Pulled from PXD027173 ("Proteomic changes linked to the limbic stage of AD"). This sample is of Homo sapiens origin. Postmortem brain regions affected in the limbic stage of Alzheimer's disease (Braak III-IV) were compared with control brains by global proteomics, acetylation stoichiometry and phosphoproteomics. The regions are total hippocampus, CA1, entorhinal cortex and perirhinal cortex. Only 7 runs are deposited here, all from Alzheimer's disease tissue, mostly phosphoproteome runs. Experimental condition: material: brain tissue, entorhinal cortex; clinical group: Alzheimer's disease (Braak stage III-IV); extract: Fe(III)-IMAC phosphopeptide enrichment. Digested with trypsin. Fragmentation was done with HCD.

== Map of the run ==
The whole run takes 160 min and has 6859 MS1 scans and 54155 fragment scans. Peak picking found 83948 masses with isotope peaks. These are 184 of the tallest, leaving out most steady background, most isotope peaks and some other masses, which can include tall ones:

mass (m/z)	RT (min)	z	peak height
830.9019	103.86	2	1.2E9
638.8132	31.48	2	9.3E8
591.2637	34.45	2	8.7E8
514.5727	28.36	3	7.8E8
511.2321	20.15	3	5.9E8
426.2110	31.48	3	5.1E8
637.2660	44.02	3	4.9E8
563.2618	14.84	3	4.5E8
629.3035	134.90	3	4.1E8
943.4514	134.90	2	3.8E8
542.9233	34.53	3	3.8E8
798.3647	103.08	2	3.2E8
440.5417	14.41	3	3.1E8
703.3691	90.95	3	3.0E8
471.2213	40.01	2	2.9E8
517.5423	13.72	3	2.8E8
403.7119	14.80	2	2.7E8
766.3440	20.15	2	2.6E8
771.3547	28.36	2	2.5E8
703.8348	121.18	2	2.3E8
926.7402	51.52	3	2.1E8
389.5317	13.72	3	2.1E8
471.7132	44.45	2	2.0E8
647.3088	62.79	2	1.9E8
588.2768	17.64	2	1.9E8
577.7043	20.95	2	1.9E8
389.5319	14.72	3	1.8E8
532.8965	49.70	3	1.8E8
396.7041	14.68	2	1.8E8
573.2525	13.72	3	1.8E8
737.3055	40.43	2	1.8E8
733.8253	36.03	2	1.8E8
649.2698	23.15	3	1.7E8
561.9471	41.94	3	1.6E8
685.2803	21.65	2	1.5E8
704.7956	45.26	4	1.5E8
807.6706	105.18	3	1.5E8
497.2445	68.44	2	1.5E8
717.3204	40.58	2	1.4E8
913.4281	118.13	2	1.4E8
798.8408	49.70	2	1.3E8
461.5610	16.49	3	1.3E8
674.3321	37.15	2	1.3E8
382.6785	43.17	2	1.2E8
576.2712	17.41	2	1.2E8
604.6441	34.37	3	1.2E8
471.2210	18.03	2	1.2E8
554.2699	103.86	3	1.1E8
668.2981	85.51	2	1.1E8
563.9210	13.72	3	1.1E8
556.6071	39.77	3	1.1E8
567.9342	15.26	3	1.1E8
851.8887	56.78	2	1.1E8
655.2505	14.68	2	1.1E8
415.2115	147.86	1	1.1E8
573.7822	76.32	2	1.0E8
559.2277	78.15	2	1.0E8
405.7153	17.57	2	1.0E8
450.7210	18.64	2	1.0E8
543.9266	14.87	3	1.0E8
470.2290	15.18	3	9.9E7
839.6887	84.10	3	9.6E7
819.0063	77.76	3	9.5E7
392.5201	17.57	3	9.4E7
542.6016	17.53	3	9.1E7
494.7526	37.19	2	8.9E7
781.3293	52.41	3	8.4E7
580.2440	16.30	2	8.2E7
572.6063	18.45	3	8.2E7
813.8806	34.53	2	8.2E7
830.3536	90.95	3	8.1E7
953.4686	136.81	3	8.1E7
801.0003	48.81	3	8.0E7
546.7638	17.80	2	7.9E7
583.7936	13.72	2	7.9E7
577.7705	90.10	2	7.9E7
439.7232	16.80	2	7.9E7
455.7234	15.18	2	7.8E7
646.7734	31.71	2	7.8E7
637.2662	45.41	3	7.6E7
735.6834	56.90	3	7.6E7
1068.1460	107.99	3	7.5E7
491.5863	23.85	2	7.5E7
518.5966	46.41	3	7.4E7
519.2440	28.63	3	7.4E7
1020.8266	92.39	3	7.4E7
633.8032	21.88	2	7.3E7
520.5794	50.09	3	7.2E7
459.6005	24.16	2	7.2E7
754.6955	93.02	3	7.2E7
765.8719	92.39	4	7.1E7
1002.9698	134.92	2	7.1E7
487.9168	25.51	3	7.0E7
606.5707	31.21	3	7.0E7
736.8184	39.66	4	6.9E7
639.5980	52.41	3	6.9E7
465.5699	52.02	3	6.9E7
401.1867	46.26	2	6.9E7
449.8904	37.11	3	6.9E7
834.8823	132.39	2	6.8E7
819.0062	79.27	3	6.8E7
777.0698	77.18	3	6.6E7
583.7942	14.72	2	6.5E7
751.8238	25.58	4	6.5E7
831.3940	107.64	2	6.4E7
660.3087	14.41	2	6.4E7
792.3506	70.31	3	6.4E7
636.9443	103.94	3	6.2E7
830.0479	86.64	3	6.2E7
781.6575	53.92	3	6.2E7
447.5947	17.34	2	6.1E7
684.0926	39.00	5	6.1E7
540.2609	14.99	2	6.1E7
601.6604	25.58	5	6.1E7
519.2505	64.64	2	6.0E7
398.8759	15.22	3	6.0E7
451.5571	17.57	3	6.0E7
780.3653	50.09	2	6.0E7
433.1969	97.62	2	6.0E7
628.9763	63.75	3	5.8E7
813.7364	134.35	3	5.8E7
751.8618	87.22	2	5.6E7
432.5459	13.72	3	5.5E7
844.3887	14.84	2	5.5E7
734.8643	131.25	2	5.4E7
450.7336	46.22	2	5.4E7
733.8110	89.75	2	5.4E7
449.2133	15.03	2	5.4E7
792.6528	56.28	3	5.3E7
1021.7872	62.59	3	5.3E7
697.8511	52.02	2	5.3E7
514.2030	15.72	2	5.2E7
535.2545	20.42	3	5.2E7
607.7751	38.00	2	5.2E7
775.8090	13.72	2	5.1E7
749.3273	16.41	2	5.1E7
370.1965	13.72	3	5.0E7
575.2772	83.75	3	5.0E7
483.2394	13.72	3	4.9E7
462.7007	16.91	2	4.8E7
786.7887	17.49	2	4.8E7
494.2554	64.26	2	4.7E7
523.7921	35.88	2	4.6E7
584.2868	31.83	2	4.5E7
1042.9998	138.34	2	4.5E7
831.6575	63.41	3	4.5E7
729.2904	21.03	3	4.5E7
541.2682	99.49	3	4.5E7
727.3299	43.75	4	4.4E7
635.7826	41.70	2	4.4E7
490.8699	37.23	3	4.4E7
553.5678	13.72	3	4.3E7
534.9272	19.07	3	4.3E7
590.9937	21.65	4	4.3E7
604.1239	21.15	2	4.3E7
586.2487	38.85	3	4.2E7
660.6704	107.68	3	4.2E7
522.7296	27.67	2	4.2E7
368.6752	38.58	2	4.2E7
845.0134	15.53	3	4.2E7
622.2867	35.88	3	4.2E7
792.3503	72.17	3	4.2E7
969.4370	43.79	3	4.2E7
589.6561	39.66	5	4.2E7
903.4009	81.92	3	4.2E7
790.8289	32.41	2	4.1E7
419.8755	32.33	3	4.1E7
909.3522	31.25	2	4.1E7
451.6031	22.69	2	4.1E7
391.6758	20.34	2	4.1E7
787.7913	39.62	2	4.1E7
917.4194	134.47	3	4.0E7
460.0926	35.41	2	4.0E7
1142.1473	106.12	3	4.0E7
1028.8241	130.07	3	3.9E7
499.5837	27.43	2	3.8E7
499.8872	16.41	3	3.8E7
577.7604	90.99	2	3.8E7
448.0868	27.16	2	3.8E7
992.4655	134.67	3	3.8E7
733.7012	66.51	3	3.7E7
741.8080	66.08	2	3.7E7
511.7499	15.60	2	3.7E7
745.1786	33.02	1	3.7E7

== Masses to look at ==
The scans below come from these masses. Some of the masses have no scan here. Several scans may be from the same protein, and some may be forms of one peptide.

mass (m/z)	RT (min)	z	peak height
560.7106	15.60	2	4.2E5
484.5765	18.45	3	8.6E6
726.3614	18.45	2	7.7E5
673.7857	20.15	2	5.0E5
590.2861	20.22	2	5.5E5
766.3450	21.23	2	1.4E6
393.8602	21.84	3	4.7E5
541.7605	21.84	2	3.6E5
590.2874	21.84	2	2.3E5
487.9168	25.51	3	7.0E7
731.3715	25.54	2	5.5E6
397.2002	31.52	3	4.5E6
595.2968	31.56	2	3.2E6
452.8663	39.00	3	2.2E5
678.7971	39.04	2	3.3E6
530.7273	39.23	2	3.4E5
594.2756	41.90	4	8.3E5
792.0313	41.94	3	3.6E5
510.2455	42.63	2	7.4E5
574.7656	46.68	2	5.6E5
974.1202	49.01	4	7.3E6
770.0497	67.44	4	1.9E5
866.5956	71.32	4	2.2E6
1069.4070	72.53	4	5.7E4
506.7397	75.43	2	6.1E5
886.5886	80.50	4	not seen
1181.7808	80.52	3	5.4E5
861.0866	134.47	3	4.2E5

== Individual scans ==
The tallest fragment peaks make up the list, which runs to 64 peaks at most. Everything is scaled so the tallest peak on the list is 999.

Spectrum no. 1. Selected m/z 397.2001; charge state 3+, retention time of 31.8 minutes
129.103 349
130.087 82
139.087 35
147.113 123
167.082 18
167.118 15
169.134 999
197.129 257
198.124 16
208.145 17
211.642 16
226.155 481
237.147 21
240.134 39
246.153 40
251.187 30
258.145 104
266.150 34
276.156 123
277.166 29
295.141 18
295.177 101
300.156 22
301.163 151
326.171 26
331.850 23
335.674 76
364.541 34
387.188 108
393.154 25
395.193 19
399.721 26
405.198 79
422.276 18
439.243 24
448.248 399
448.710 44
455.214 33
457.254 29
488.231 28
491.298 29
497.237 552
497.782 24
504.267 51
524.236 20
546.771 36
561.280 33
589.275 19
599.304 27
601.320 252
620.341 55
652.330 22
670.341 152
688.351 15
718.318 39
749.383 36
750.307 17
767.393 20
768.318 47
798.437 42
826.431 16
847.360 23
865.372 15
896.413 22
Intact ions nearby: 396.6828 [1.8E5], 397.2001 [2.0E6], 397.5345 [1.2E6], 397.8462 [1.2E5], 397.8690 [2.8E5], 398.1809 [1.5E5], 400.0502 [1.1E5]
Proposed sequence: PVPKS(ph)PVEEK
Posterior probability: 99%
Fragment matches: 147.113 [y1], 276.156 [y2], 405.198 [y3], 504.267 [y4], 601.320 [y5], 301.163 [y5²⁺], 768.318 [y6], 896.413 [y7], 448.710 [y7²⁺], 497.237 [y8²⁺], 546.771 [y9²⁺], 197.129 [b2], 422.276 [b4], 211.642 [b4²⁺], 589.275 [b5], 295.141 [b5²⁺], 129.103 [y1-H2O], 130.087 [y1-NH3], 258.145 [y2-H2O], 387.188 [y3-H2O], 670.341 [y6-H3PO4], 750.307 [y6-H2O], 335.674 [y6-H3PO4²⁺], 798.437 [y7-H3PO4], 399.721 [y7-H3PO4²⁺], 448.248 [y8-H3PO4²⁺], 488.231 [y8-H2O²⁺], 497.782 [y9-H3PO4²⁺], 491.298 [b5-H3PO4], 246.153 [b5-H3PO4²⁺], 767.393 [b7-H2O], 169.134 [a2], 561.280 [a5], 364.541 [precursor-H3PO4³⁺], 226.155 [internal PK], 326.171 [internal PVE], 393.154 [internal PKS(ph)], 455.214 [internal PVEE], 718.318 [internal PKS(ph)PVE]

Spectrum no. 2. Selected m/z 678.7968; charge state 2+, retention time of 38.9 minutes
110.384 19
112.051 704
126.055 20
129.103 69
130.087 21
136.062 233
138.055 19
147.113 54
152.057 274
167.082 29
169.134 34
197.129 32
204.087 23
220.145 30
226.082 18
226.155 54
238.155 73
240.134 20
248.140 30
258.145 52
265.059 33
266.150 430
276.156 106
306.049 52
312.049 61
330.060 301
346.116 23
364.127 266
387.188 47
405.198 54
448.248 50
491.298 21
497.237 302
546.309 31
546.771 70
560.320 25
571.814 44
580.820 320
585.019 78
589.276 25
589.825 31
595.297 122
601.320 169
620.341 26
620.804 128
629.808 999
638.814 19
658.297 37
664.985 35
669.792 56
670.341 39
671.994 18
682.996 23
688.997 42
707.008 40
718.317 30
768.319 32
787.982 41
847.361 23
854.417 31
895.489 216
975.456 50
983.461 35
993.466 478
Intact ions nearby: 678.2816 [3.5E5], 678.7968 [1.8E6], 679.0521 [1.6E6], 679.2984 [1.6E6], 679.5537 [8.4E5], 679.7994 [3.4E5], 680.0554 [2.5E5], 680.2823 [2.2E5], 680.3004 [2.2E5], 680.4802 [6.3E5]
Compared with scan 1, the neutral mass is about 167.00 Da heavier. Recurring here: that scan's y1, y2, y3, y5, y6, y8²⁺ and y9²⁺. Moved by the same mass: that scan's b2 to 364.127 (b3 here), b4 to 589.276 (b5 here).
Proposed sequence: S(ph)PVPKS(ph)PVEEK
Posterior probability: 99%
Fragment matches: 147.113 [y1], 276.156 [y2], 405.198 [y3], 601.320 [y5], 768.319 [y6], 993.466 [y8], 497.237 [y8²⁺], 546.771 [y9²⁺], 595.297 [y10²⁺], 265.059 [b2], 364.127 [b3], 589.276 [b5], 129.103 [y1-H2O], 130.087 [y1-NH3], 258.145 [y2-H2O], 387.188 [y3-H2O], 670.341 [y6-H3PO4], 895.489 [y8-H3PO4], 975.456 [y8-H2O], 448.248 [y8-H3PO4²⁺], 546.309 [y10-H3PO4²⁺], 167.082 [b2-H3PO4], 266.150 [b3-H3PO4], 346.116 [b3-H2O], 491.298 [b5-H3PO4], 658.297 [b6-H3PO4], 854.417 [b8-H3PO4], 983.461 [b9-H3PO4], 629.808 [precursor-H3PO4²⁺], 669.792 [precursor-H2O²⁺], 169.134 [internal PV-CO], 197.129 [internal PV], 226.155 [internal PK], 718.317 [internal PKS(ph)PVE]

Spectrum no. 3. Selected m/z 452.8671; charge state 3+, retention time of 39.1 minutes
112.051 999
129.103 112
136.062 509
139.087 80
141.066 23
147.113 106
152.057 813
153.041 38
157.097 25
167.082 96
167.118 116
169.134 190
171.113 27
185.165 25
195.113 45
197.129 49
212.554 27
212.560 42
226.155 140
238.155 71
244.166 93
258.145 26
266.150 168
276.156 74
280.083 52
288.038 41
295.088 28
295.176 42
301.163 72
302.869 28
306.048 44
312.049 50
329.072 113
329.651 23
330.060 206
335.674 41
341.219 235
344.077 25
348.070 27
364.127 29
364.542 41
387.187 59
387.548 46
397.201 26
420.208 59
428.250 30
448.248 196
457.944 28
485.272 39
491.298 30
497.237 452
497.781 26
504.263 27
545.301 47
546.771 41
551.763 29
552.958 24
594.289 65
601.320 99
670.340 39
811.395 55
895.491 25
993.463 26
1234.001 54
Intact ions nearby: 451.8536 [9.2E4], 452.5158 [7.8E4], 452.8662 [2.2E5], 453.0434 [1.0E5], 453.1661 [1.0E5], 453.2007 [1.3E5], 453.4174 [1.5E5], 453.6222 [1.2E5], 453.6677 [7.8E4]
The same neutral mass as scan 2, in a different charge state and at about the same time. Shared peaks include that scan's b3, y1, y2, y5, y8, y8²⁺ and y9²⁺.
Proposed sequence: S(ph)PVPKS(ph)PVEEK
Posterior probability: 99%
Fragment matches: 147.113 [y1], 276.156 [y2], 504.263 [y4], 601.320 [y5], 301.163 [y5²⁺], 993.463 [y8], 497.237 [y8²⁺], 546.771 [y9²⁺], 397.201 [y10³⁺], 364.127 [b3], 129.103 [y1-H2O], 258.145 [y2-H2O], 387.187 [y3-H2O], 670.340 [y6-H3PO4], 335.674 [y6-H3PO4²⁺], 895.491 [y8-H3PO4], 448.248 [y8-H3PO4²⁺], 497.781 [y9-H3PO4²⁺], 167.082 [b2-H3PO4], 266.150 [b3-H3PO4], 491.298 [b5-H3PO4], 329.651 [b6-H3PO4²⁺], 420.208 [precursor-H3PO4³⁺]

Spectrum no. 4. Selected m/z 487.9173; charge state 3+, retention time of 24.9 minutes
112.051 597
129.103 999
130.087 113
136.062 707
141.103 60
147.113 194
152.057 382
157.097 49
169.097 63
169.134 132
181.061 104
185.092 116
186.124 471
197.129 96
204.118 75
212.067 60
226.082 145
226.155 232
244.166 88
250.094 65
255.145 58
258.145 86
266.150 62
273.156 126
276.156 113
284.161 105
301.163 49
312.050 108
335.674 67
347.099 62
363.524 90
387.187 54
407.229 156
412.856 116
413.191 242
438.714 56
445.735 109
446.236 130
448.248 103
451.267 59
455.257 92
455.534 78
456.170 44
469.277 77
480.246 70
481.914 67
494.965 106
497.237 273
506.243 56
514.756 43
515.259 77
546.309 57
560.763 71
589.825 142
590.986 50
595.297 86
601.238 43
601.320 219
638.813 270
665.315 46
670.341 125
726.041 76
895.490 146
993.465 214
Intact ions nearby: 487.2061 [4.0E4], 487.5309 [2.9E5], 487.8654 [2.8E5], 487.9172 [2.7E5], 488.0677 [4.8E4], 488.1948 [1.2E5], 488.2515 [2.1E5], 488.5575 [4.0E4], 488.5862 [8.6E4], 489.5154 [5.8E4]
Relative to scan 3, the neutral mass is about 105.15 Da heavier. Shared peaks include that scan's y1, y2, y5, y5²⁺, y8 and y8²⁺. Shifted by that mass: that scan's b3 to 469.277 (b5 here).
Proposed sequence: GKSPVPKS(ph)PVEEK
Posterior probability: 99%
Fragment matches: 147.113 [y1], 276.156 [y2], 601.320 [y5], 301.163 [y5²⁺], 993.465 [y8], 497.237 [y8²⁺], 595.297 [y10²⁺], 638.813 [y11²⁺], 186.124 [b2], 273.156 [b3], 469.277 [b5], 129.103 [y1-H2O], 130.087 [y1-NH3], 258.145 [y2-H2O], 387.187 [y3-H2O], 670.341 [y6-H3PO4], 335.674 [y6-H3PO4²⁺], 895.490 [y8-H3PO4], 448.248 [y8-H3PO4²⁺], 546.309 [y10-H3PO4²⁺], 589.825 [y11-H3PO4²⁺], 169.097 [b2-NH3], 255.145 [b3-H2O], 451.267 [b5-H2O], 455.257 [precursor-H3PO4³⁺], 481.914 [precursor-H2O³⁺], 266.150 [internal SPV-H2O], 284.161 [internal SPV]

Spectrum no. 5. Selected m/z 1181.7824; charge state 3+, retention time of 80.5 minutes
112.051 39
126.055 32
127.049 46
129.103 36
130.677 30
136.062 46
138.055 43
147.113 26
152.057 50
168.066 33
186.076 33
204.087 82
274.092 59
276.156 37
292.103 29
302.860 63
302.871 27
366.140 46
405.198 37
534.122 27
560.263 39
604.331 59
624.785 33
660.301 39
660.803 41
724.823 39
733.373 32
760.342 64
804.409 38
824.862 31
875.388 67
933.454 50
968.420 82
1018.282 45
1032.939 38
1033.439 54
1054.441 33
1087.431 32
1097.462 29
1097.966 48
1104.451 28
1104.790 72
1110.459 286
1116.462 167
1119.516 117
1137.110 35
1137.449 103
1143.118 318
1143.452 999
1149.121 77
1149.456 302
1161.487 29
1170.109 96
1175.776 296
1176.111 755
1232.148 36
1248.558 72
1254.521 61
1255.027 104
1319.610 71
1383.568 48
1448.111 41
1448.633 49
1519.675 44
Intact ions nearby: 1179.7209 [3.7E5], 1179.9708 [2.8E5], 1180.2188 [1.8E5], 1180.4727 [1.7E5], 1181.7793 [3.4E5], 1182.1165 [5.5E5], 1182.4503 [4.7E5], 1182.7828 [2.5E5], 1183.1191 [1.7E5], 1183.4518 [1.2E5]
Proposed sequence: EGS(ph)S(ph)EKEEGEQEEGETEAEAEGEEAEAKEEK
Posterior probability: 99%
Fragment matches: 147.113 [y1], 276.156 [y2], 405.198 [y3], 604.331 [y5], 733.373 [y6], 804.409 [y7], 933.454 [y8], 1119.516 [y10], 560.263 [y10²⁺], 1248.558 [y11], 624.785 [y11²⁺], 660.301 [y12²⁺], 1448.633 [y13], 724.823 [y13²⁺], 1519.675 [y14], 760.342 [y14²⁺], 824.862 [y15²⁺], 875.388 [y16²⁺], 968.420 [y18²⁺], 1032.939 [y19²⁺], 1097.462 [y20²⁺], 1161.487 [y21²⁺], 1254.521 [y23²⁺], 1383.568 [y25²⁺], 129.103 [y1-H2O], 1018.282 [b8-H2O], 1149.121 [precursor-H3PO4³⁺], 1175.776 [precursor-H2O³⁺], 1176.111 [precursor-NH3³⁺], 660.803 [y12²⁺ isotope], 1033.439 [y19²⁺ isotope], 1097.966 [y20²⁺ isotope], 1149.456 [precursor-H3PO4³⁺ isotope], 1255.027 [y23²⁺ isotope]

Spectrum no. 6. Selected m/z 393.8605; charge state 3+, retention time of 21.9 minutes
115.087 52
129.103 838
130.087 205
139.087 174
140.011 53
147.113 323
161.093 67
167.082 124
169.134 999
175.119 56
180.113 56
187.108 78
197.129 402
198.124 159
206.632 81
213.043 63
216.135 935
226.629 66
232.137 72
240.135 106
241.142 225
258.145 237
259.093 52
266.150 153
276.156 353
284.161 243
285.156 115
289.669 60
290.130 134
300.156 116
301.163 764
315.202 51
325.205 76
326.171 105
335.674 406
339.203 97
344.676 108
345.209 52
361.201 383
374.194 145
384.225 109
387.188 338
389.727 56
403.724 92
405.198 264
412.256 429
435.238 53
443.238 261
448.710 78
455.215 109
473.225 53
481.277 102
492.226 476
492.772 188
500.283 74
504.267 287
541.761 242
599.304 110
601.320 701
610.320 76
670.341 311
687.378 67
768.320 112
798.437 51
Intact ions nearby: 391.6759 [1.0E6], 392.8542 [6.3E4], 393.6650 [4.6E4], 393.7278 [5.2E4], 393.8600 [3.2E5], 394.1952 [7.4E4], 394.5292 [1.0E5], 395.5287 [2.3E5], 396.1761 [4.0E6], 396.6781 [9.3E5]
Proposed sequence: PVSKS(ph)PVEEK
Posterior probability: 99%
Fragment matches: 147.113 [y1], 276.156 [y2], 405.198 [y3], 504.267 [y4], 601.320 [y5], 301.163 [y5²⁺], 768.320 [y6], 448.710 [y7²⁺], 492.226 [y8²⁺], 541.761 [y9²⁺], 197.129 [b2], 284.161 [b3], 412.256 [b4], 206.632 [b4²⁺], 290.130 [b5²⁺], 129.103 [y1-H2O], 130.087 [y1-NH3], 258.145 [y2-H2O], 387.188 [y3-H2O], 670.341 [y6-H3PO4], 335.674 [y6-H3PO4²⁺], 798.437 [y7-H3PO4], 443.238 [y8-H3PO4²⁺], 492.772 [y9-H3PO4²⁺], 266.150 [b3-H2O], 481.277 [b5-H3PO4], 241.142 [b5-H3PO4²⁺], 289.669 [b6-H3PO4²⁺], 339.203 [b7-H3PO4²⁺], 403.724 [b8-H3PO4²⁺], 169.134 [a2], 361.201 [precursor-H3PO4³⁺], 187.108 [internal VS], 198.124 [internal SK-H2O], 216.135 [internal SK], 259.093 [internal EE], 315.202 [internal VSK], 326.171 [internal PVE], 455.215 [internal PVEE]

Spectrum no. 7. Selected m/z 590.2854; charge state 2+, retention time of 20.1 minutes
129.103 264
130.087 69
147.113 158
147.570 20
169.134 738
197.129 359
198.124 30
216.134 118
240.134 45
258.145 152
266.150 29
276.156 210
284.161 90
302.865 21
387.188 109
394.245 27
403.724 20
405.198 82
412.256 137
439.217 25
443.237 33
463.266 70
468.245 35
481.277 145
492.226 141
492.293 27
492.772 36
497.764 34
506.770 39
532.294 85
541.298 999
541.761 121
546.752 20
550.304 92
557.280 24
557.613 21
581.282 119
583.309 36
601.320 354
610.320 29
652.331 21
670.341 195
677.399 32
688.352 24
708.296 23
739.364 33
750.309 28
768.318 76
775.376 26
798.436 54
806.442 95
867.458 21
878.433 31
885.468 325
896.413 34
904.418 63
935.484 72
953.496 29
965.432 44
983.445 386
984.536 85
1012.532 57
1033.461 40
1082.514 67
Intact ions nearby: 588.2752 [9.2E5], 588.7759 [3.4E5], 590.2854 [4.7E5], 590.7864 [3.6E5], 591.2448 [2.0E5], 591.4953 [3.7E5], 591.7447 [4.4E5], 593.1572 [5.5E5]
Same neutral mass as scan 6, in a different charge state, but 2 min earlier. The peaks in common include scan 6's b4, y1, y2, y3, y5, y6, y8²⁺ and y9²⁺.
Proposed sequence: PVSKS(ph)PVEEK
Posterior probability: 99%
Fragment matches: 147.113 [y1], 276.156 [y2], 405.198 [y3], 601.320 [y5], 768.318 [y6], 896.413 [y7], 983.445 [y8], 492.226 [y8²⁺], 1082.514 [y9], 541.761 [y9²⁺], 197.129 [b2], 284.161 [b3], 412.256 [b4], 775.376 [b7], 904.418 [b8], 1033.461 [b9], 129.103 [y1-H2O], 130.087 [y1-NH3], 258.145 [y2-H2O], 387.188 [y3-H2O], 583.309 [y5-H2O], 670.341 [y6-H3PO4], 750.309 [y6-H2O], 798.436 [y7-H3PO4], 885.468 [y8-H3PO4], 965.432 [y8-H2O], 443.237 [y8-H3PO4²⁺], 984.536 [y9-H3PO4], 492.772 [y9-H3PO4²⁺], 266.150 [b3-H2O], 394.245 [b4-H2O], 481.277 [b5-H3PO4], 677.399 [b7-H3PO4], 806.442 [b8-H3PO4], 403.724 [b8-H3PO4²⁺], 935.484 [b9-H3PO4], 468.245 [b9-H3PO4²⁺], 169.134 [a2], 541.298 [precursor-H3PO4²⁺], 581.282 [precursor-H2O²⁺], 198.124 [internal SK-H2O], 216.134 [internal SK]

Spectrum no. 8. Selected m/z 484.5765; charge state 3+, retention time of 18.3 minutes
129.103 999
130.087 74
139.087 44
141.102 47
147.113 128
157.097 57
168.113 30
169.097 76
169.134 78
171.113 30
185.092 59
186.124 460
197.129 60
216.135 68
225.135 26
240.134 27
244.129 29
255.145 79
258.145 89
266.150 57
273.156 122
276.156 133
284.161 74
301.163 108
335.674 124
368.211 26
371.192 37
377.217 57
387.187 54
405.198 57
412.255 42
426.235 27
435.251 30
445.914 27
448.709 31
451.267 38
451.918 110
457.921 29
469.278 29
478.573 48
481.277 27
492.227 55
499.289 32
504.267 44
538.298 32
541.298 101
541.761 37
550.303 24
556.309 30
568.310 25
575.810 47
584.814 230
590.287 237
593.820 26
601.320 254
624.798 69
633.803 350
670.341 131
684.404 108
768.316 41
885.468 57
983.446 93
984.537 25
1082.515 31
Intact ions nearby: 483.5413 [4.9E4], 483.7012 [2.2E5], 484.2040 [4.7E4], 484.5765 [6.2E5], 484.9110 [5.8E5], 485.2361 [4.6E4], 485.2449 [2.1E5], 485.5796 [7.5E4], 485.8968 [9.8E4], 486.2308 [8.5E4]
Against scan 6, this peptide measures about 272.15 Da heavier. The peaks in common include scan 6's y3, y4, y5, y5²⁺, y6, y7²⁺, y8²⁺ and y9²⁺. Moved by the same mass: scan 6's b2 to 469.278 (b5 here), b3 to 556.309 (b6 here), b4 to 684.404 (b7 here).
Proposed sequence: GKSPVSKS(ph)PVEEK
Posterior probability: 99%
Fragment matches: 147.113 [y1], 276.156 [y2], 405.198 [y3], 504.267 [y4], 601.320 [y5], 301.163 [y5²⁺], 768.316 [y6], 448.709 [y7²⁺], 983.446 [y8], 492.227 [y8²⁺], 1082.515 [y9], 541.761 [y9²⁺], 590.287 [y10²⁺], 633.803 [y11²⁺], 186.124 [b2], 273.156 [b3], 469.278 [b5], 556.309 [b6], 684.404 [b7], 129.103 [y1-H2O], 130.087 [y1-NH3], 258.145 [y2-H2O], 387.187 [y3-H2O], 670.341 [y6-H3PO4], 335.674 [y6-H3PO4²⁺], 885.468 [y8-H3PO4], 984.537 [y9-H3PO4], 541.298 [y10-H3PO4²⁺], 584.814 [y11-H3PO4²⁺], 624.798 [y11-H2O²⁺], 168.113 [b2-H2O], 169.097 [b2-NH3], 255.145 [b3-H2O], 451.267 [b5-H2O], 538.298 [b6-H2O], 377.217 [b8-H3PO4²⁺], 451.918 [precursor-H3PO4³⁺], 478.573 [precursor-H2O³⁺], 157.097 [internal SP-CO], 169.134 [internal PV-CO], 185.092 [internal SP], 197.129 [internal PV], 216.135 [internal KS], 266.150 [internal SPV-H2O], 284.161 [internal SPV], 371.192 [internal SPVS], 412.255 [internal KSPV]

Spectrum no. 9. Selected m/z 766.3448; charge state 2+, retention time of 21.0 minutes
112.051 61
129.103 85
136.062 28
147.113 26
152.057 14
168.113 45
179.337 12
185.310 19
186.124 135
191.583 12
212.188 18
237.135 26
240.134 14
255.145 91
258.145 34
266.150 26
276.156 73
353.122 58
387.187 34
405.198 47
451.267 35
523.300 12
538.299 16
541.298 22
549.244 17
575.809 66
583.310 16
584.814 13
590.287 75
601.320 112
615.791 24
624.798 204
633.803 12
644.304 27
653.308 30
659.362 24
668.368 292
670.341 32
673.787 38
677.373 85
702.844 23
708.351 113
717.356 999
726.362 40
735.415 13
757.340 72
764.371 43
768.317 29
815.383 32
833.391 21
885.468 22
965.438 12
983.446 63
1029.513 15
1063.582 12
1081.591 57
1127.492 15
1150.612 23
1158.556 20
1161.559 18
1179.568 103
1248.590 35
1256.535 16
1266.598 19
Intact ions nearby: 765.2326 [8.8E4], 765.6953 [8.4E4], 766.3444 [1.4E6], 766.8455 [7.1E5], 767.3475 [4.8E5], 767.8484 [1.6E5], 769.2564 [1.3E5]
Compared with scan 8, the neutral mass is about 79.97 Da heavier. The peaks in common include scan 8's b2, y1, y2, y3, y5, y6, y8 and y10²⁺. Moved by the same mass, divided by the ion's charge: scan 8's b3 to 353.122, b5 to 549.244, b7 to 764.371, y11²⁺ to 673.787.
Proposed sequence: GKS(ph)PVSKS(ph)PVEEK
Posterior probability: 99%
Fragment matches: 147.113 [y1], 276.156 [y2], 405.198 [y3], 601.320 [y5], 768.317 [y6], 983.446 [y8], 1179.568 [y10], 590.287 [y10²⁺], 673.787 [y11²⁺], 186.124 [b2], 353.122 [b3], 549.244 [b5], 764.371 [b7], 1127.492 [b10], 1256.535 [b11], 129.103 [y1-H2O], 258.145 [y2-H2O], 387.187 [y3-H2O], 583.310 [y5-H2O], 670.341 [y6-H3PO4], 885.468 [y8-H3PO4], 965.438 [y8-H2O], 1081.591 [y10-H3PO4], 1161.559 [y10-H2O], 541.298 [y10-H3PO4²⁺], 1248.590 [y11-H3PO4], 624.798 [y11-H3PO4²⁺], 168.113 [b2-H2O], 255.145 [b3-H3PO4], 451.267 [b5-H3PO4], 538.299 [b6-H3PO4], 833.391 [b8-H3PO4], 1029.513 [b10-H3PO4], 1158.556 [b11-H3PO4], 644.304 [b12-H3PO4²⁺], 717.356 [precursor-H3PO4²⁺], 757.340 [precursor-H2O²⁺]

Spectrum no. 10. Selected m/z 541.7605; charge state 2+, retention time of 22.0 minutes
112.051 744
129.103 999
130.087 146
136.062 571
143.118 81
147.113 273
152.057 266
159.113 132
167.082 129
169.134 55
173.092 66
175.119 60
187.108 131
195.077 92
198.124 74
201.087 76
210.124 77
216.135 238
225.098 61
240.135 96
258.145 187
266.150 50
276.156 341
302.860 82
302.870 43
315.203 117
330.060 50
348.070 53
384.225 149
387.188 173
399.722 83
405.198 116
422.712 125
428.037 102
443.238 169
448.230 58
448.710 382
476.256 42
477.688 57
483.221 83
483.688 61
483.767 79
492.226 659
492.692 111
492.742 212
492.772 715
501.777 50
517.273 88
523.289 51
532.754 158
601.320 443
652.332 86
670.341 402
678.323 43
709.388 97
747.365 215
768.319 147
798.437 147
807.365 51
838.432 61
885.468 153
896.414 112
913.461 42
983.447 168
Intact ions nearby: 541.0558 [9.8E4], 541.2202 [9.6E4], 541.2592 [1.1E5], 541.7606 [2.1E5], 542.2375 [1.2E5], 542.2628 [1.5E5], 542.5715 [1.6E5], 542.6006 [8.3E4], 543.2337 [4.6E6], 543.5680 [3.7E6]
Compared with scan 7, the neutral mass is about 97.05 Da lighter. The peaks in common include scan 7's y1, y2, y3, y5, y6, y7, y8 and y8²⁺. Shifted by that mass: scan 7's b3 to 187.108 (b2 here), b4 to 315.203 (b3 here), b7 to 678.323 (b6 here), b8 to 807.365 (b7 here).
Proposed sequence: VSKS(ph)PVEEK
Posterior probability: 99%
Fragment matches: 147.113 [y1], 276.156 [y2], 405.198 [y3], 601.320 [y5], 768.319 [y6], 896.414 [y7], 448.710 [y7²⁺], 983.447 [y8], 492.226 [y8²⁺], 187.108 [b2], 315.203 [b3], 678.323 [b6], 807.365 [b7], 129.103 [y1-H2O], 130.087 [y1-NH3], 258.145 [y2-H2O], 387.188 [y3-H2O], 670.341 [y6-H3PO4], 798.437 [y7-H3PO4], 399.722 [y7-H3PO4²⁺], 885.468 [y8-H3PO4], 443.238 [y8-H3PO4²⁺], 483.221 [y8-H2O²⁺], 384.225 [b4-H3PO4], 709.388 [b7-H3PO4], 838.432 [b8-H3PO4], 159.113 [a2], 492.772 [precursor-H3PO4²⁺], 532.754 [precursor-H2O²⁺], 198.124 [internal SK-H2O], 216.135 [internal SK]

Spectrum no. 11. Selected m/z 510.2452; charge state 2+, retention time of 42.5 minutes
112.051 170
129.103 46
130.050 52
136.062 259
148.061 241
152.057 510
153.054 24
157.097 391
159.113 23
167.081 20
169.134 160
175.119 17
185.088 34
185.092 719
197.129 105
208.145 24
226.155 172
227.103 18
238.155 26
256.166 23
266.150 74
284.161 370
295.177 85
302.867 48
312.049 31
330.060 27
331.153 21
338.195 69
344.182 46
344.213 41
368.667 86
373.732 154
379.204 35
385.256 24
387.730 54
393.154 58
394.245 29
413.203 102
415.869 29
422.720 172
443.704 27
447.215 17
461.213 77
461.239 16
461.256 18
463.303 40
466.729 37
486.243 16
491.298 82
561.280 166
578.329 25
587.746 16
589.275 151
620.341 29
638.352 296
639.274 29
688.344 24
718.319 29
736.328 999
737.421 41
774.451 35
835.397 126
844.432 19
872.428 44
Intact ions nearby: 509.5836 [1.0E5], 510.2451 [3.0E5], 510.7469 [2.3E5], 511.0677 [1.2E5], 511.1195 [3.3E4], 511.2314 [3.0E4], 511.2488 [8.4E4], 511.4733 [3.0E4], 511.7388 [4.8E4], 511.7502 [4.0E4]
Proposed sequence: SPVPKS(ph)PVE
Posterior probability: 99%
Fragment matches: 148.061 [y1], 344.182 [y3], 639.274 [y5], 736.328 [y6], 368.667 [y6²⁺], 835.397 [y7], 466.729 [y8²⁺], 185.092 [b2], 284.161 [b3], 872.428 [b8], 130.050 [y1-H2O], 413.203 [y4-H3PO4], 638.352 [y6-H3PO4], 718.319 [y6-H2O], 737.421 [y7-H3PO4], 167.081 [b2-H2O], 266.150 [b3-H2O], 491.298 [b5-H2O], 578.329 [b6-H3PO4], 338.195 [b7-H3PO4²⁺], 774.451 [b8-H3PO4], 387.730 [b8-H3PO4²⁺], 157.097 [a2], 256.166 [a3], 844.432 [a8], 461.256 [precursor-H3PO4²⁺], 169.134 [internal PV-CO], 197.129 [internal PV], 226.155 [internal PK], 393.154 [internal PKS(ph)], 589.275 [internal PVPKS(ph)]

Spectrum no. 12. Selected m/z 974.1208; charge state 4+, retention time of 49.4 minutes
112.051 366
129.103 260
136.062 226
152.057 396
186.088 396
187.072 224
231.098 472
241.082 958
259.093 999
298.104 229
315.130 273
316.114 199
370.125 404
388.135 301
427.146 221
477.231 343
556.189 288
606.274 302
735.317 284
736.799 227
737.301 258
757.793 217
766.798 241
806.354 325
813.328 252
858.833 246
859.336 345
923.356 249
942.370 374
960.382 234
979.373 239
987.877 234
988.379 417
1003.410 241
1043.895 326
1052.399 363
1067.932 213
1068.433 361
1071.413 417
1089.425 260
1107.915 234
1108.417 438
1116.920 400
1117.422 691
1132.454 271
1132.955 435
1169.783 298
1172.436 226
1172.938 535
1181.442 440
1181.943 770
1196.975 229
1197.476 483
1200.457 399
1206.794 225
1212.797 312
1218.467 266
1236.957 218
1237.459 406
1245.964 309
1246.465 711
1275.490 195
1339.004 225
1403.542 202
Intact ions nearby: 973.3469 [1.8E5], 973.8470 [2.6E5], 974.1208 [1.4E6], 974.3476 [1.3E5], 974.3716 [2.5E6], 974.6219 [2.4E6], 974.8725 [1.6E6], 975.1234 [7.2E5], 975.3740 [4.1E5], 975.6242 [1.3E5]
Proposed sequence: EEEGEKEEEEGQEEEEEEDEGAKS(ph)DQAEEGGSEK
Posterior probability: 99%
Fragment matches: 477.231 [y5], 606.274 [y6], 735.317 [y7], 806.354 [y8], 736.799 [y14²⁺], 858.833 [y16²⁺], 923.356 [y17²⁺], 987.877 [y18²⁺], 1052.399 [y19²⁺], 1116.920 [y20²⁺], 1181.442 [y21²⁺], 1245.964 [y22²⁺], 259.093 [b2], 388.135 [b3], 960.382 [b8], 1089.425 [b9], 1218.467 [b10], 1275.490 [b11], 1403.542 [b12], 766.798 [b13²⁺], 129.103 [y1-H2O], 979.373 [y18-NH3²⁺], 1003.410 [y19-H3PO4²⁺], 1043.895 [y19-NH3²⁺], 1067.932 [y20-H3PO4²⁺], 1107.915 [y20-H2O²⁺], 1108.417 [y20-NH3²⁺], 1132.454 [y21-H3PO4²⁺], 1172.436 [y21-H2O²⁺], 1172.938 [y21-NH3²⁺], 1196.975 [y22-H3PO4²⁺], 1236.957 [y22-H2O²⁺], 1237.459 [y22-NH3²⁺], 241.082 [b2-H2O], 370.125 [b3-H2O], 427.146 [b4-H2O], 556.189 [b5-H2O], 813.328 [b7-H2O], 942.370 [b8-H2O], 1071.413 [b9-H2O], 1200.457 [b10-H2O], 757.793 [b13-H2O²⁺], 231.098 [a2], 186.088 [internal GQ], 187.072 [internal EG], 298.104 [internal EEG-H2O], 315.130 [internal EGQ], 316.114 [internal EEG], 737.301 [y14²⁺ isotope], 859.336 [y16²⁺ isotope], 988.379 [y18²⁺ isotope], 1068.433 [y20-H3PO4²⁺ isotope], 1117.422 [y20²⁺ isotope], 1132.955 [y21-H3PO4²⁺ isotope], 1181.943 [y21²⁺ isotope], 1197.476 [y22-H3PO4²⁺ isotope], 1246.465 [y22²⁺ isotope]

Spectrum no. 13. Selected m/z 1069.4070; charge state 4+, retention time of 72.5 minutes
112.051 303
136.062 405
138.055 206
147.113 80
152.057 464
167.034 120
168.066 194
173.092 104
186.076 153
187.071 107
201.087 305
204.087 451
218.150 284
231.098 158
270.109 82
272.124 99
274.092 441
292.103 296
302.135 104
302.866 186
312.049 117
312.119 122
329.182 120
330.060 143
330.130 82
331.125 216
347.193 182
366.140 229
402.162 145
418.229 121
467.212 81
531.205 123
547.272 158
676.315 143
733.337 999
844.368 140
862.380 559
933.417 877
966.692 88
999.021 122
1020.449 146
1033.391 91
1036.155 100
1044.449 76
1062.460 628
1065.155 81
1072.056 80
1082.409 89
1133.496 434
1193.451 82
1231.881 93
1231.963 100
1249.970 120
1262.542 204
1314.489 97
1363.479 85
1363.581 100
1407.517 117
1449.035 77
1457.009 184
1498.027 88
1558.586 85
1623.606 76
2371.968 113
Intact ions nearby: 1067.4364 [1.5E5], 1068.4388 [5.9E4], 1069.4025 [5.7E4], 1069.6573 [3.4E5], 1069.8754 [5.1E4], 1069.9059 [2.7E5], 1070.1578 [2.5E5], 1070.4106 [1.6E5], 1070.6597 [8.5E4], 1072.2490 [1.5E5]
Proposed sequence: SDQAEEGGS(ph)EKEGS(ph)SEKEEGEQEEGETEAEAEGEEAEAK
Posterior probability: 30%
Other contenders: SDQAEEGGS(ph)EKEGSS(ph)EKEEGEQEEGETEAEAEGEEAEAK - 30%; SDQAEEGGSEKEGS(ph)S(ph)EKEEGEQEEGETEAEAEGEEAEAK - 25%
Fragment matches for the leading candidate: 147.113 [y1], 218.150 [y2], 347.193 [y3], 418.229 [y4], 547.272 [y5], 676.315 [y6], 733.337 [y7], 862.380 [y8], 933.417 [y9], 467.212 [y9²⁺], 1062.460 [y10], 1133.496 [y11], 1262.542 [y12], 1363.581 [y13], 331.125 [b3], 402.162 [b4], 531.205 [b5], 1363.479 [b24²⁺], 329.182 [y3-H2O], 844.368 [y8-H2O], 1044.449 [y10-H2O], 1249.970 [b23-H3PO4²⁺], 1314.489 [b24-H3PO4²⁺], 1407.517 [b26-H3PO4²⁺], 1498.027 [b27-H2O²⁺], 1065.155 [precursor-NH3⁴⁺], 173.092 [internal AE-CO], 187.071 [internal EG], 201.087 [internal AE], 231.098 [internal ET], 272.124 [internal AEA], 302.135 [internal TEA], 312.119 [internal AEE-H2O], 330.130 [internal AEE]

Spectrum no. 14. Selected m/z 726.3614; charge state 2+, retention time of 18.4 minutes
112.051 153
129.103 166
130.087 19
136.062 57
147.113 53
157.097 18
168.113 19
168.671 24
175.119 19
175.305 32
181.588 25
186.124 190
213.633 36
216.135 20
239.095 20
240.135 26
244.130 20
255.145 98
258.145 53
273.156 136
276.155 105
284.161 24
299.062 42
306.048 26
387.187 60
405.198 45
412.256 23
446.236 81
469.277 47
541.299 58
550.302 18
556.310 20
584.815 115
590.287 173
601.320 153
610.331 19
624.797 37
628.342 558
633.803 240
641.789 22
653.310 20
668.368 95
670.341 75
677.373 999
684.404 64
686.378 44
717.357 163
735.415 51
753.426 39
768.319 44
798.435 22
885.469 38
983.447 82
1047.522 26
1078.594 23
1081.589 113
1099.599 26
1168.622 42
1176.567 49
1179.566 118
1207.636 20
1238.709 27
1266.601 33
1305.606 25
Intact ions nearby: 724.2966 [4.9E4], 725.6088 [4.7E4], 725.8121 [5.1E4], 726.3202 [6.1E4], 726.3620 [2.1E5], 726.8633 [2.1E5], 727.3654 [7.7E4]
Same neutral mass as scan 8, at another charge and at about the same time. Shared peaks include that scan's y1, y2, y3, y5, y6, y8, y10²⁺ and y11²⁺.
Proposed sequence: GKSPVSKS(ph)PVEEK
Posterior probability: 99%
Fragment matches: 147.113 [y1], 276.155 [y2], 405.198 [y3], 601.320 [y5], 768.319 [y6], 983.447 [y8], 1179.566 [y10], 590.287 [y10²⁺], 1266.601 [y11], 633.803 [y11²⁺], 186.124 [b2], 273.156 [b3], 469.277 [b5], 556.310 [b6], 684.404 [b7], 1047.522 [b10], 1176.567 [b11], 1305.606 [b12], 653.310 [b12²⁺], 129.103 [y1-H2O], 130.087 [y1-NH3], 258.145 [y2-H2O], 387.187 [y3-H2O], 670.341 [y6-H3PO4], 798.435 [y7-H3PO4], 885.469 [y8-H3PO4], 1081.589 [y10-H3PO4], 541.299 [y10-H3PO4²⁺], 1168.622 [y11-H3PO4], 584.815 [y11-H3PO4²⁺], 624.797 [y11-H2O²⁺], 168.113 [b2-H2O], 255.145 [b3-H2O], 753.426 [b8-H3PO4], 1078.594 [b11-H3PO4], 1207.636 [b12-H3PO4], 677.373 [precursor-H3PO4²⁺], 717.357 [precursor-H2O²⁺], 216.135 [internal KS], 284.161 [internal SPV], 412.256 [internal KSPV]

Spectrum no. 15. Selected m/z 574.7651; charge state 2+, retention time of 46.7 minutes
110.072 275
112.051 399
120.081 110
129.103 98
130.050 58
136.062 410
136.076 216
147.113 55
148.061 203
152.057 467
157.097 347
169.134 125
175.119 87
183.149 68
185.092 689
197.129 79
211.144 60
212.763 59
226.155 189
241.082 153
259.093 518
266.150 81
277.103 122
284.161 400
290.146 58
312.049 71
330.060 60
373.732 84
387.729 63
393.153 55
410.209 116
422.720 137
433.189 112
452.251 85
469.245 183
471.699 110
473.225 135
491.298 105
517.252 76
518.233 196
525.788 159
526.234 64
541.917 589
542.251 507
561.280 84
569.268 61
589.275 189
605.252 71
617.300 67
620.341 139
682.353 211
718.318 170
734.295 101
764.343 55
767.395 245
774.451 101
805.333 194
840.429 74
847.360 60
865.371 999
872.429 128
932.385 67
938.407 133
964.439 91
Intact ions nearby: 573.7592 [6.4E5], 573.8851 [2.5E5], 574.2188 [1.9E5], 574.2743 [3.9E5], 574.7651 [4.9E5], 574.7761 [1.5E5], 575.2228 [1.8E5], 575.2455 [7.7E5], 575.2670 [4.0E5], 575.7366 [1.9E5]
Against scan 11, this peptide measures about 129.04 Da heavier. The peaks in common include that scan's b2, b3, b8 and y1. Shifted by that mass, divided by the ion's charge: scan 11's y3 to 473.225 (y4 here), y6 to 865.371 (y7 here), y6²⁺ to 433.189 (y7²⁺ here), y7 to 964.439 (y8 here).
Proposed sequence: SPVPKS(ph)PVEE
Posterior probability: 99%
Fragment matches: 148.061 [y1], 277.103 [y2], 473.225 [y4], 865.371 [y7], 433.189 [y7²⁺], 964.439 [y8], 185.092 [b2], 284.161 [b3], 872.429 [b8], 130.050 [y1-H2O], 259.093 [y2-H2O], 542.251 [y5-H3PO4], 767.395 [y7-H3PO4], 847.360 [y7-H2O], 266.150 [b3-H2O], 491.298 [b5-H2O], 774.451 [b8-H3PO4], 387.729 [b8-H3PO4²⁺], 452.251 [b9-H3PO4²⁺], 157.097 [a2], 169.134 [internal PV-CO], 197.129 [internal PV], 226.155 [internal PK], 393.153 [internal PKS(ph)], 589.275 [internal PVPKS(ph)], 718.318 [internal PKS(ph)PVE]

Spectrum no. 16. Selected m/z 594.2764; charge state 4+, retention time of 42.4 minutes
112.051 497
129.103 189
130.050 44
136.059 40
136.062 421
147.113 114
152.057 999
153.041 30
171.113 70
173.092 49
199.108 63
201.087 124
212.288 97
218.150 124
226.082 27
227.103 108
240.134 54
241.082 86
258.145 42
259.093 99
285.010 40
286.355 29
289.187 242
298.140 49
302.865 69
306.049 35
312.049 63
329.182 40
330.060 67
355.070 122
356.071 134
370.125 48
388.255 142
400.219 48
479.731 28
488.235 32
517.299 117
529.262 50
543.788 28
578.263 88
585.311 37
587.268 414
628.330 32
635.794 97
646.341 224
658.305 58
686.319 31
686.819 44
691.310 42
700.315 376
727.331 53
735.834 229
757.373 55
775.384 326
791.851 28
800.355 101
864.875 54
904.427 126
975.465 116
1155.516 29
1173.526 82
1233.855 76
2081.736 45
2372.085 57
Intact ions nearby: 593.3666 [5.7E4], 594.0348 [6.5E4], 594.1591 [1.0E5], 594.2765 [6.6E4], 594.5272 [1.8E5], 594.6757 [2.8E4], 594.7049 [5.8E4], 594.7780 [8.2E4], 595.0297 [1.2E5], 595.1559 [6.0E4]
Proposed sequence: KEAAEEKEEEPEAEEEEVAAK
Posterior probability: 99%
Fragment matches: 147.113 [y1], 218.150 [y2], 289.187 [y3], 388.255 [y4], 517.299 [y5], 646.341 [y6], 775.384 [y7], 904.427 [y8], 975.465 [y9], 488.235 [y9²⁺], 258.145 [b2], 329.182 [b3], 400.219 [b4], 529.262 [b5], 658.305 [b6], 1173.526 [b10], 587.268 [b10²⁺], 635.794 [b11²⁺], 700.315 [b12²⁺], 735.834 [b13²⁺], 800.355 [b14²⁺], 864.875 [b15²⁺], 129.103 [y1-H2O], 628.330 [y6-H2O], 757.373 [y7-H2O], 240.134 [b2-H2O], 1155.516 [b10-H2O], 578.263 [b10-H2O²⁺], 691.310 [b12-H2O²⁺], 171.113 [internal VA], 173.092 [internal EA-CO], 199.108 [internal EP-CO], 201.087 [internal EA], 227.103 [internal EP], 241.082 [internal EE-H2O], 259.093 [internal EE], 298.140 [internal PEA]

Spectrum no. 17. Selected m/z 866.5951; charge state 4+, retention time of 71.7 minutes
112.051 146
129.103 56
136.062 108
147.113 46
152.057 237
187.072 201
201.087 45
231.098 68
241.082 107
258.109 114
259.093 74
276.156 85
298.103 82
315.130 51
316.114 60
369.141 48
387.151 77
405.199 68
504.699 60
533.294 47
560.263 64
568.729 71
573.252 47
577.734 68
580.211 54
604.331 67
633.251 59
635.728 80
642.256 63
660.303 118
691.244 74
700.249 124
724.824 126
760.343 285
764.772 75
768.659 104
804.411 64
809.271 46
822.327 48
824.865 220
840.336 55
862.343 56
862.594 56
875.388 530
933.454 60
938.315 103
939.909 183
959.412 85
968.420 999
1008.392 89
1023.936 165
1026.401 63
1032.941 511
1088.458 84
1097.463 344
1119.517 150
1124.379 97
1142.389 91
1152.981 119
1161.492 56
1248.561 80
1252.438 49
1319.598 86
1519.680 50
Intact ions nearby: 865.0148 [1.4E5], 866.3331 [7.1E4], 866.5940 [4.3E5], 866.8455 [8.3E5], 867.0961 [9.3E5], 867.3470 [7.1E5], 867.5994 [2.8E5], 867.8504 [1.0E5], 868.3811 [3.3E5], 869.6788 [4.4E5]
Relative to scan 5, the neutral mass is about 79.97 Da lighter. Recurring here: that scan's y14, y14²⁺, y15²⁺, y16²⁺, y18²⁺, y19²⁺, y20²⁺ and y21²⁺.
Proposed sequence: EGSS(ph)EKEEGEQEEGETEAEAEGEEAEAKEEK
Posterior probability: 55%
Other contenders: EGS(ph)SEKEEGEQEEGETEAEAEGEEAEAKEEK - 45%
Fragment matches for the leading candidate: 147.113 [y1], 276.156 [y2], 405.199 [y3], 533.294 [y4], 604.331 [y5], 804.411 [y7], 933.454 [y8], 1119.517 [y10], 560.263 [y10²⁺], 1248.561 [y11], 1319.598 [y12], 660.303 [y12²⁺], 724.824 [y13²⁺], 1519.680 [y14], 760.343 [y14²⁺], 824.865 [y15²⁺], 875.388 [y16²⁺], 939.909 [y17²⁺], 968.420 [y18²⁺], 1032.941 [y19²⁺], 1097.463 [y20²⁺], 1161.492 [y21²⁺], 187.072 [b2], 1142.389 [b10], 635.728 [b11²⁺], 700.249 [b12²⁺], 764.772 [b13²⁺], 129.103 [y1-H2O], 959.412 [y18-H2O²⁺], 1023.936 [y19-H2O²⁺], 1088.458 [y20-H2O²⁺], 1152.981 [y21-NH3²⁺], 809.271 [b7-H2O], 938.315 [b8-H2O], 1124.379 [b10-H2O], 1252.438 [b11-H2O], 691.244 [b12-H2O²⁺], 862.343 [precursor-NH3⁴⁺], 201.087 [internal EA], 231.098 [internal ET], 241.082 [internal EE-H2O], 258.109 [internal EQ], 259.093 [internal EE], 298.103 [internal EEG-H2O], 315.130 [internal GEQ], 316.114 [internal EEG], 369.141 [internal EQE-H2O], 387.151 [internal EQE], 862.594 [precursor-NH3⁴⁺ isotope]

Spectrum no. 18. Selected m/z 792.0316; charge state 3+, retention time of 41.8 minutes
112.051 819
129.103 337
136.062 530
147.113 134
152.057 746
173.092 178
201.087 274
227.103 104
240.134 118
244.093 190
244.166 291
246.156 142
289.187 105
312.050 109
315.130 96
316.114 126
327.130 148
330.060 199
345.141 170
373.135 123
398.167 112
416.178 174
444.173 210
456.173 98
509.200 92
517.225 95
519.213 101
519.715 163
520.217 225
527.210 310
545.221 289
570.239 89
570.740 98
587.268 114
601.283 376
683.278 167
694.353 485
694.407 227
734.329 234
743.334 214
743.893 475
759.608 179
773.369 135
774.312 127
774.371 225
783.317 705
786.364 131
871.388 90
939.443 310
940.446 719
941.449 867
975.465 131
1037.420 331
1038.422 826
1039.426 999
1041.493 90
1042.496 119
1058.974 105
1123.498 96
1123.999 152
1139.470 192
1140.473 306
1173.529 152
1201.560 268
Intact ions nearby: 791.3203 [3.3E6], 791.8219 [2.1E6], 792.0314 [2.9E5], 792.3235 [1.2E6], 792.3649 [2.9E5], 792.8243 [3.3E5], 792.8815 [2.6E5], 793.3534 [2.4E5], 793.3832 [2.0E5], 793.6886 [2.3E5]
Same neutral mass as scan 16, in a different charge state. Shared peaks include scan 16's b10, b10²⁺, y1, y3 and y9.
Proposed sequence: KEAAEEKEEEPEAEEEEVAAK
Posterior probability: 90%
Fragment matches: 147.113 [y1], 289.187 [y3], 975.465 [y9], 1201.560 [y11], 601.283 [y11²⁺], 1058.974 [y19²⁺], 1123.498 [y20²⁺], 1173.529 [b10], 587.268 [b10²⁺], 129.103 [y1-H2O], 240.134 [b2-H2O], 786.364 [precursor-NH3³⁺], 1123.999 [y20²⁺ isotope]

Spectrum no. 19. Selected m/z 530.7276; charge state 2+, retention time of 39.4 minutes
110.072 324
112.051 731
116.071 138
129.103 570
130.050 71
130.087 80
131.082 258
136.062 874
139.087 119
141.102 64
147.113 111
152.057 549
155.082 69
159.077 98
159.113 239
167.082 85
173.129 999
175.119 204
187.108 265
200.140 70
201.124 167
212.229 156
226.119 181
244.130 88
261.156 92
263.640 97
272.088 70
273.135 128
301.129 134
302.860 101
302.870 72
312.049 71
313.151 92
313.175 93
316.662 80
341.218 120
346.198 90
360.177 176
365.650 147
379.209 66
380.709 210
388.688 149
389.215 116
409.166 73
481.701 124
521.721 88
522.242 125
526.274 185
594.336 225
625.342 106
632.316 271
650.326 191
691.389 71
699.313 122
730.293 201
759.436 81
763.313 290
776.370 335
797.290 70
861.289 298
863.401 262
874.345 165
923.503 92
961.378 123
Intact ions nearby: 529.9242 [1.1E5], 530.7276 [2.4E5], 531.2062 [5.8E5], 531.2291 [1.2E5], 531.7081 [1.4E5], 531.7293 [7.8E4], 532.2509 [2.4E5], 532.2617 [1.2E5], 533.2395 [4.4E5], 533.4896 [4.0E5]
Proposed sequence: VSGSPSS(ph)GFR
Posterior probability: 50%
Other contenders: VSGSPS(ph)SGFR - 45%
Fragment matches for the leading candidate: 175.119 [y1], 379.209 [y3], 730.293 [y6], 365.650 [y6²⁺], 409.166 [y7²⁺], 874.345 [y8], 961.378 [y9], 187.108 [b2], 244.130 [b3], 632.316 [y6-H3PO4], 316.662 [y6-H3PO4²⁺], 360.177 [y7-H3PO4²⁺], 776.370 [y8-H3PO4], 388.688 [y8-H3PO4²⁺], 863.401 [y9-H3PO4], 226.119 [b3-H2O], 313.151 [b4-H2O], 159.113 [a2], 521.721 [precursor-H2O²⁺]

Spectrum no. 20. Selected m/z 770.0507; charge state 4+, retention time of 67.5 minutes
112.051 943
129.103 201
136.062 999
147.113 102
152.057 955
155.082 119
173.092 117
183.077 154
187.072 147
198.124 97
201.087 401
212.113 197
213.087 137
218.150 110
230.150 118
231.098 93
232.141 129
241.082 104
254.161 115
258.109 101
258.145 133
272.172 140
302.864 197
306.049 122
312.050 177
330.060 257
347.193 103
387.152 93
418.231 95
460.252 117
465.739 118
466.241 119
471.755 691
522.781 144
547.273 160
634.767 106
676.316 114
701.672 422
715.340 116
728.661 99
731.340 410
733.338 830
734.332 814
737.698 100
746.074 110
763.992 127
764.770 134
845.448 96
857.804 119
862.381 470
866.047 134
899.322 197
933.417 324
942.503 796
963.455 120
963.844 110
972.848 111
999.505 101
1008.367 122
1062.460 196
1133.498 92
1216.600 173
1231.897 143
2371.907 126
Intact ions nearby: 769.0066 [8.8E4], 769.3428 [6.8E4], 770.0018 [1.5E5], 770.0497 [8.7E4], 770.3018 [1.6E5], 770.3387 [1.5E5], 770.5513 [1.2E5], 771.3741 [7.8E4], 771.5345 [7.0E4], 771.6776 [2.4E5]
Proposed sequence: EGSS(ph)EKEEGEQEEGETEAEAEGEEAEAK
Posterior probability: 50%
Other contenders: EGS(ph)SEKEEGEQEEGETEAEAEGEEAEAK - 45%
Fragment matches for the leading candidate: 147.113 [y1], 218.150 [y2], 347.193 [y3], 418.231 [y4], 547.273 [y5], 676.316 [y6], 733.338 [y7], 862.381 [y8], 933.417 [y9], 1062.460 [y10], 1133.498 [y11], 187.072 [b2], 764.770 [b13²⁺], 857.804 [b15²⁺], 972.848 [b17²⁺], 1008.367 [b18²⁺], 129.103 [y1-H2O], 899.322 [b16-H2O²⁺], 963.844 [b17-H2O²⁺], 258.109 [internal AEG], 387.152 [internal EQE]

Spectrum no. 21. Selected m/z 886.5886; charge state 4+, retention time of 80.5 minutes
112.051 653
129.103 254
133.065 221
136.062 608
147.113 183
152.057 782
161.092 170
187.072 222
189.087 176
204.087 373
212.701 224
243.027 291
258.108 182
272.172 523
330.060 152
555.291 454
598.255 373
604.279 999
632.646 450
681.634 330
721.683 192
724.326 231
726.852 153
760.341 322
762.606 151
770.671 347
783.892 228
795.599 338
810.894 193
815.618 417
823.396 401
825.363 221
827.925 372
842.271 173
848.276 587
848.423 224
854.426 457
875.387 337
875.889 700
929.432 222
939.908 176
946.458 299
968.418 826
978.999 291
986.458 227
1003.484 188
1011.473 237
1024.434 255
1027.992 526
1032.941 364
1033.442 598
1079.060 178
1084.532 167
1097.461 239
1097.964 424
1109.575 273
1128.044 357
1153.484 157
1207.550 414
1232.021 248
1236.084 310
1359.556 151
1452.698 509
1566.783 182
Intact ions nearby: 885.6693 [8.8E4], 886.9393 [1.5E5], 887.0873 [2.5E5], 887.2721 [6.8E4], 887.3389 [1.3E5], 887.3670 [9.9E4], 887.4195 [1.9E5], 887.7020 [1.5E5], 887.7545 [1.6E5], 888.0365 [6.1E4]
The same neutral mass as scan 5, in a different charge state and at about the same time. Shared peaks include that scan's y1, y14²⁺, y16²⁺, y18²⁺, y19²⁺ and y20²⁺.
Proposed sequence: EGS(ph)S(ph)EKEEGEQEEGETEAEAEGEEAEAKEEK
Posterior probability: 90%
Fragment matches: 147.113 [y1], 760.341 [y14²⁺], 875.387 [y16²⁺], 939.908 [y17²⁺], 968.418 [y18²⁺], 1032.941 [y19²⁺], 1097.461 [y20²⁺], 187.072 [b2], 129.103 [y1-H2O], 1024.434 [y19-NH3²⁺], 875.889 [y16²⁺ isotope], 1033.442 [y19²⁺ isotope], 1097.964 [y20²⁺ isotope]

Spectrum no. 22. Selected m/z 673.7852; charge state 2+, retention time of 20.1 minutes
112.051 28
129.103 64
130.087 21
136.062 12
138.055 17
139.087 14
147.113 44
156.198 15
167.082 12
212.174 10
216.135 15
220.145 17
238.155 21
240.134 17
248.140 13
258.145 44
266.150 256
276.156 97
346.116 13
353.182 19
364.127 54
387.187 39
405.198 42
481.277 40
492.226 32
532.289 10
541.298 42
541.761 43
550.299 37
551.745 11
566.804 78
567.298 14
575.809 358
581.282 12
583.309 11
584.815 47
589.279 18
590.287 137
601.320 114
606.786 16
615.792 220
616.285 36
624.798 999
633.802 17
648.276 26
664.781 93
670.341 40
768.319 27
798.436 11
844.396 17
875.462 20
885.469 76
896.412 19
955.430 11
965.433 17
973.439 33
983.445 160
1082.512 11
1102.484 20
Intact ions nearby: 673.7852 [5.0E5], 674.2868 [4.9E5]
Against scan 8, the neutral mass is about 105.15 Da lighter. Recurring here: that scan's y3, y5, y6, y8, y8²⁺, y9, y9²⁺ and y10²⁺. Shifted by that mass: that scan's b5 to 364.127 (b3 here).
Proposed sequence: S(ph)PVSKS(ph)PVEEK
Posterior probability: 99%
Fragment matches: 147.113 [y1], 276.156 [y2], 405.198 [y3], 601.320 [y5], 768.319 [y6], 896.412 [y7], 983.445 [y8], 492.226 [y8²⁺], 1082.512 [y9], 541.761 [y9²⁺], 590.287 [y10²⁺], 364.127 [b3], 129.103 [y1-H2O], 130.087 [y1-NH3], 258.145 [y2-H2O], 387.187 [y3-H2O], 583.309 [y5-H2O], 670.341 [y6-H3PO4], 798.436 [y7-H3PO4], 885.469 [y8-H3PO4], 965.433 [y8-H2O], 541.298 [y10-H3PO4²⁺], 581.282 [y10-H2O²⁺], 167.082 [b2-H3PO4], 266.150 [b3-H3PO4], 346.116 [b3-H2O], 353.182 [b4-H3PO4], 481.277 [b5-H3PO4], 648.276 [b6-H3PO4], 844.396 [b8-H3PO4], 973.439 [b9-H3PO4], 1102.484 [b10-H3PO4], 551.745 [b10-H3PO4²⁺], 624.798 [precursor-H3PO4²⁺], 664.781 [precursor-H2O²⁺], 216.135 [internal SK]

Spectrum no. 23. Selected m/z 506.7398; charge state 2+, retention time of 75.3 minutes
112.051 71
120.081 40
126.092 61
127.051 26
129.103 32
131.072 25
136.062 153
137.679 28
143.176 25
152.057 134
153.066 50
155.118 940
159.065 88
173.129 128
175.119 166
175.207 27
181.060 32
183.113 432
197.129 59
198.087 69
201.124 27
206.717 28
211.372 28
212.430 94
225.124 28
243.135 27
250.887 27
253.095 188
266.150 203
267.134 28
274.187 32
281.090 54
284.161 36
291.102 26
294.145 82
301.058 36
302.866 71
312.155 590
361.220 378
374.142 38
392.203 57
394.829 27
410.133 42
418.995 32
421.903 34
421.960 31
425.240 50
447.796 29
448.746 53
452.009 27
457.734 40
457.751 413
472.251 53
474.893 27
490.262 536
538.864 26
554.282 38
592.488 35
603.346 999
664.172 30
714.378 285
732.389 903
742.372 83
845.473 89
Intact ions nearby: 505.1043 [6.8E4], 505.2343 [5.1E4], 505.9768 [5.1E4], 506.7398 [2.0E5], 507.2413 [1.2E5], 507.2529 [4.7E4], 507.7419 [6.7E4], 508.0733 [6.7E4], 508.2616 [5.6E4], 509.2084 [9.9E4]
Proposed sequence: S(ph)IELESVR
Posterior probability: 99%
Fragment matches: 175.119 [y1], 274.187 [y2], 361.220 [y3], 490.262 [y4], 603.346 [y5], 732.389 [y6], 845.473 [y7], 281.090 [b2], 410.133 [b3], 472.251 [y4-H2O], 714.378 [y6-H2O], 183.113 [b2-H3PO4], 312.155 [b3-H3PO4], 425.240 [b4-H3PO4], 554.282 [b5-H3PO4], 253.095 [a2], 457.751 [precursor-H3PO4²⁺], 225.124 [internal IE-H2O], 243.135 [internal IE]

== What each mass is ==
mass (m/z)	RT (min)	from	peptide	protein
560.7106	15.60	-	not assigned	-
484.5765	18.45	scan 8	GKSPVSKS(ph)PVEEK	NEFM
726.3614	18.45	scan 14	GKSPVSKS(ph)PVEEK	NEFM
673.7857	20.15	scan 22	S(ph)PVSKS(ph)PVEEK	NEFM
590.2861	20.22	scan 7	PVSKS(ph)PVEEK	NEFM
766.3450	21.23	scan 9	GKS(ph)PVSKS(ph)PVEEK	NEFM
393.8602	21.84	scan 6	PVSKS(ph)PVEEK	NEFM
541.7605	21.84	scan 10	VSKS(ph)PVEEK	NEFM
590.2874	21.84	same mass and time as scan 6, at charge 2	PVSKS(ph)PVEEK	NEFM
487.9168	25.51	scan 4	GKSPVPKS(ph)PVEEK	NEFM
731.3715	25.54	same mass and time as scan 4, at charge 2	GKSPVPKS(ph)PVEEK	NEFM
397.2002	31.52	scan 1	PVPKS(ph)PVEEK	NEFM
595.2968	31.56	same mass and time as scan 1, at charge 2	PVPKS(ph)PVEEK	NEFM
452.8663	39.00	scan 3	S(ph)PVPKS(ph)PVEEK	NEFM
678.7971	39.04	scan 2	S(ph)PVPKS(ph)PVEEK	NEFM
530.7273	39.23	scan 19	VSGSPSS(ph)GFR (site uncertain)	NEFM
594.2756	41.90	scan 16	KEAAEEKEEEPEAEEEEVAAK	NEFM
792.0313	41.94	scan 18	KEAAEEKEEEPEAEEEEVAAK	NEFM
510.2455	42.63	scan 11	SPVPKS(ph)PVE	NEFM
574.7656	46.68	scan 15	SPVPKS(ph)PVEE	NEFM
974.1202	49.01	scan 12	EEEGEKEEEEGQEEEEEEDEGAKS(ph)DQAEEGGSEK	NEFM
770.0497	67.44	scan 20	EGSS(ph)EKEEGEQEEGETEAEAEGEEAEAK (site uncertain)	NEFM
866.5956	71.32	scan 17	EGSS(ph)EKEEGEQEEGETEAEAEGEEAEAKEEK (site uncertain)	NEFM
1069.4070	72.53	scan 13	SDQAEEGGS(ph)EKEGS(ph)SEKEEGEQEEGETEAEAEGEEAEAK (site uncertain)	NEFM
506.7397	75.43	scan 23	S(ph)IELESVR	NEFM
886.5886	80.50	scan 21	EGS(ph)S(ph)EKEEGEQEEGETEAEAEGEEAEAKEEK	NEFM
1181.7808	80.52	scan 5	EGS(ph)S(ph)EKEEGEQEEGETEAEAEGEEAEAKEEK	NEFM
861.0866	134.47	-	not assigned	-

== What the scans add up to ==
- Scans 1, 2, 3, 4, 5, 6, 7, 8, 9, 10, 11, 12, 13, 14, 15, 16, 17, 18, 19, 20, 21, 22 and 23: 16 peptides of Neurofilament medium polypeptide (NEFM, P07197). These scans cover residues 27-36, 328-335, 489-509, 522-586, 615-638 and 665-677 of its 916 residues.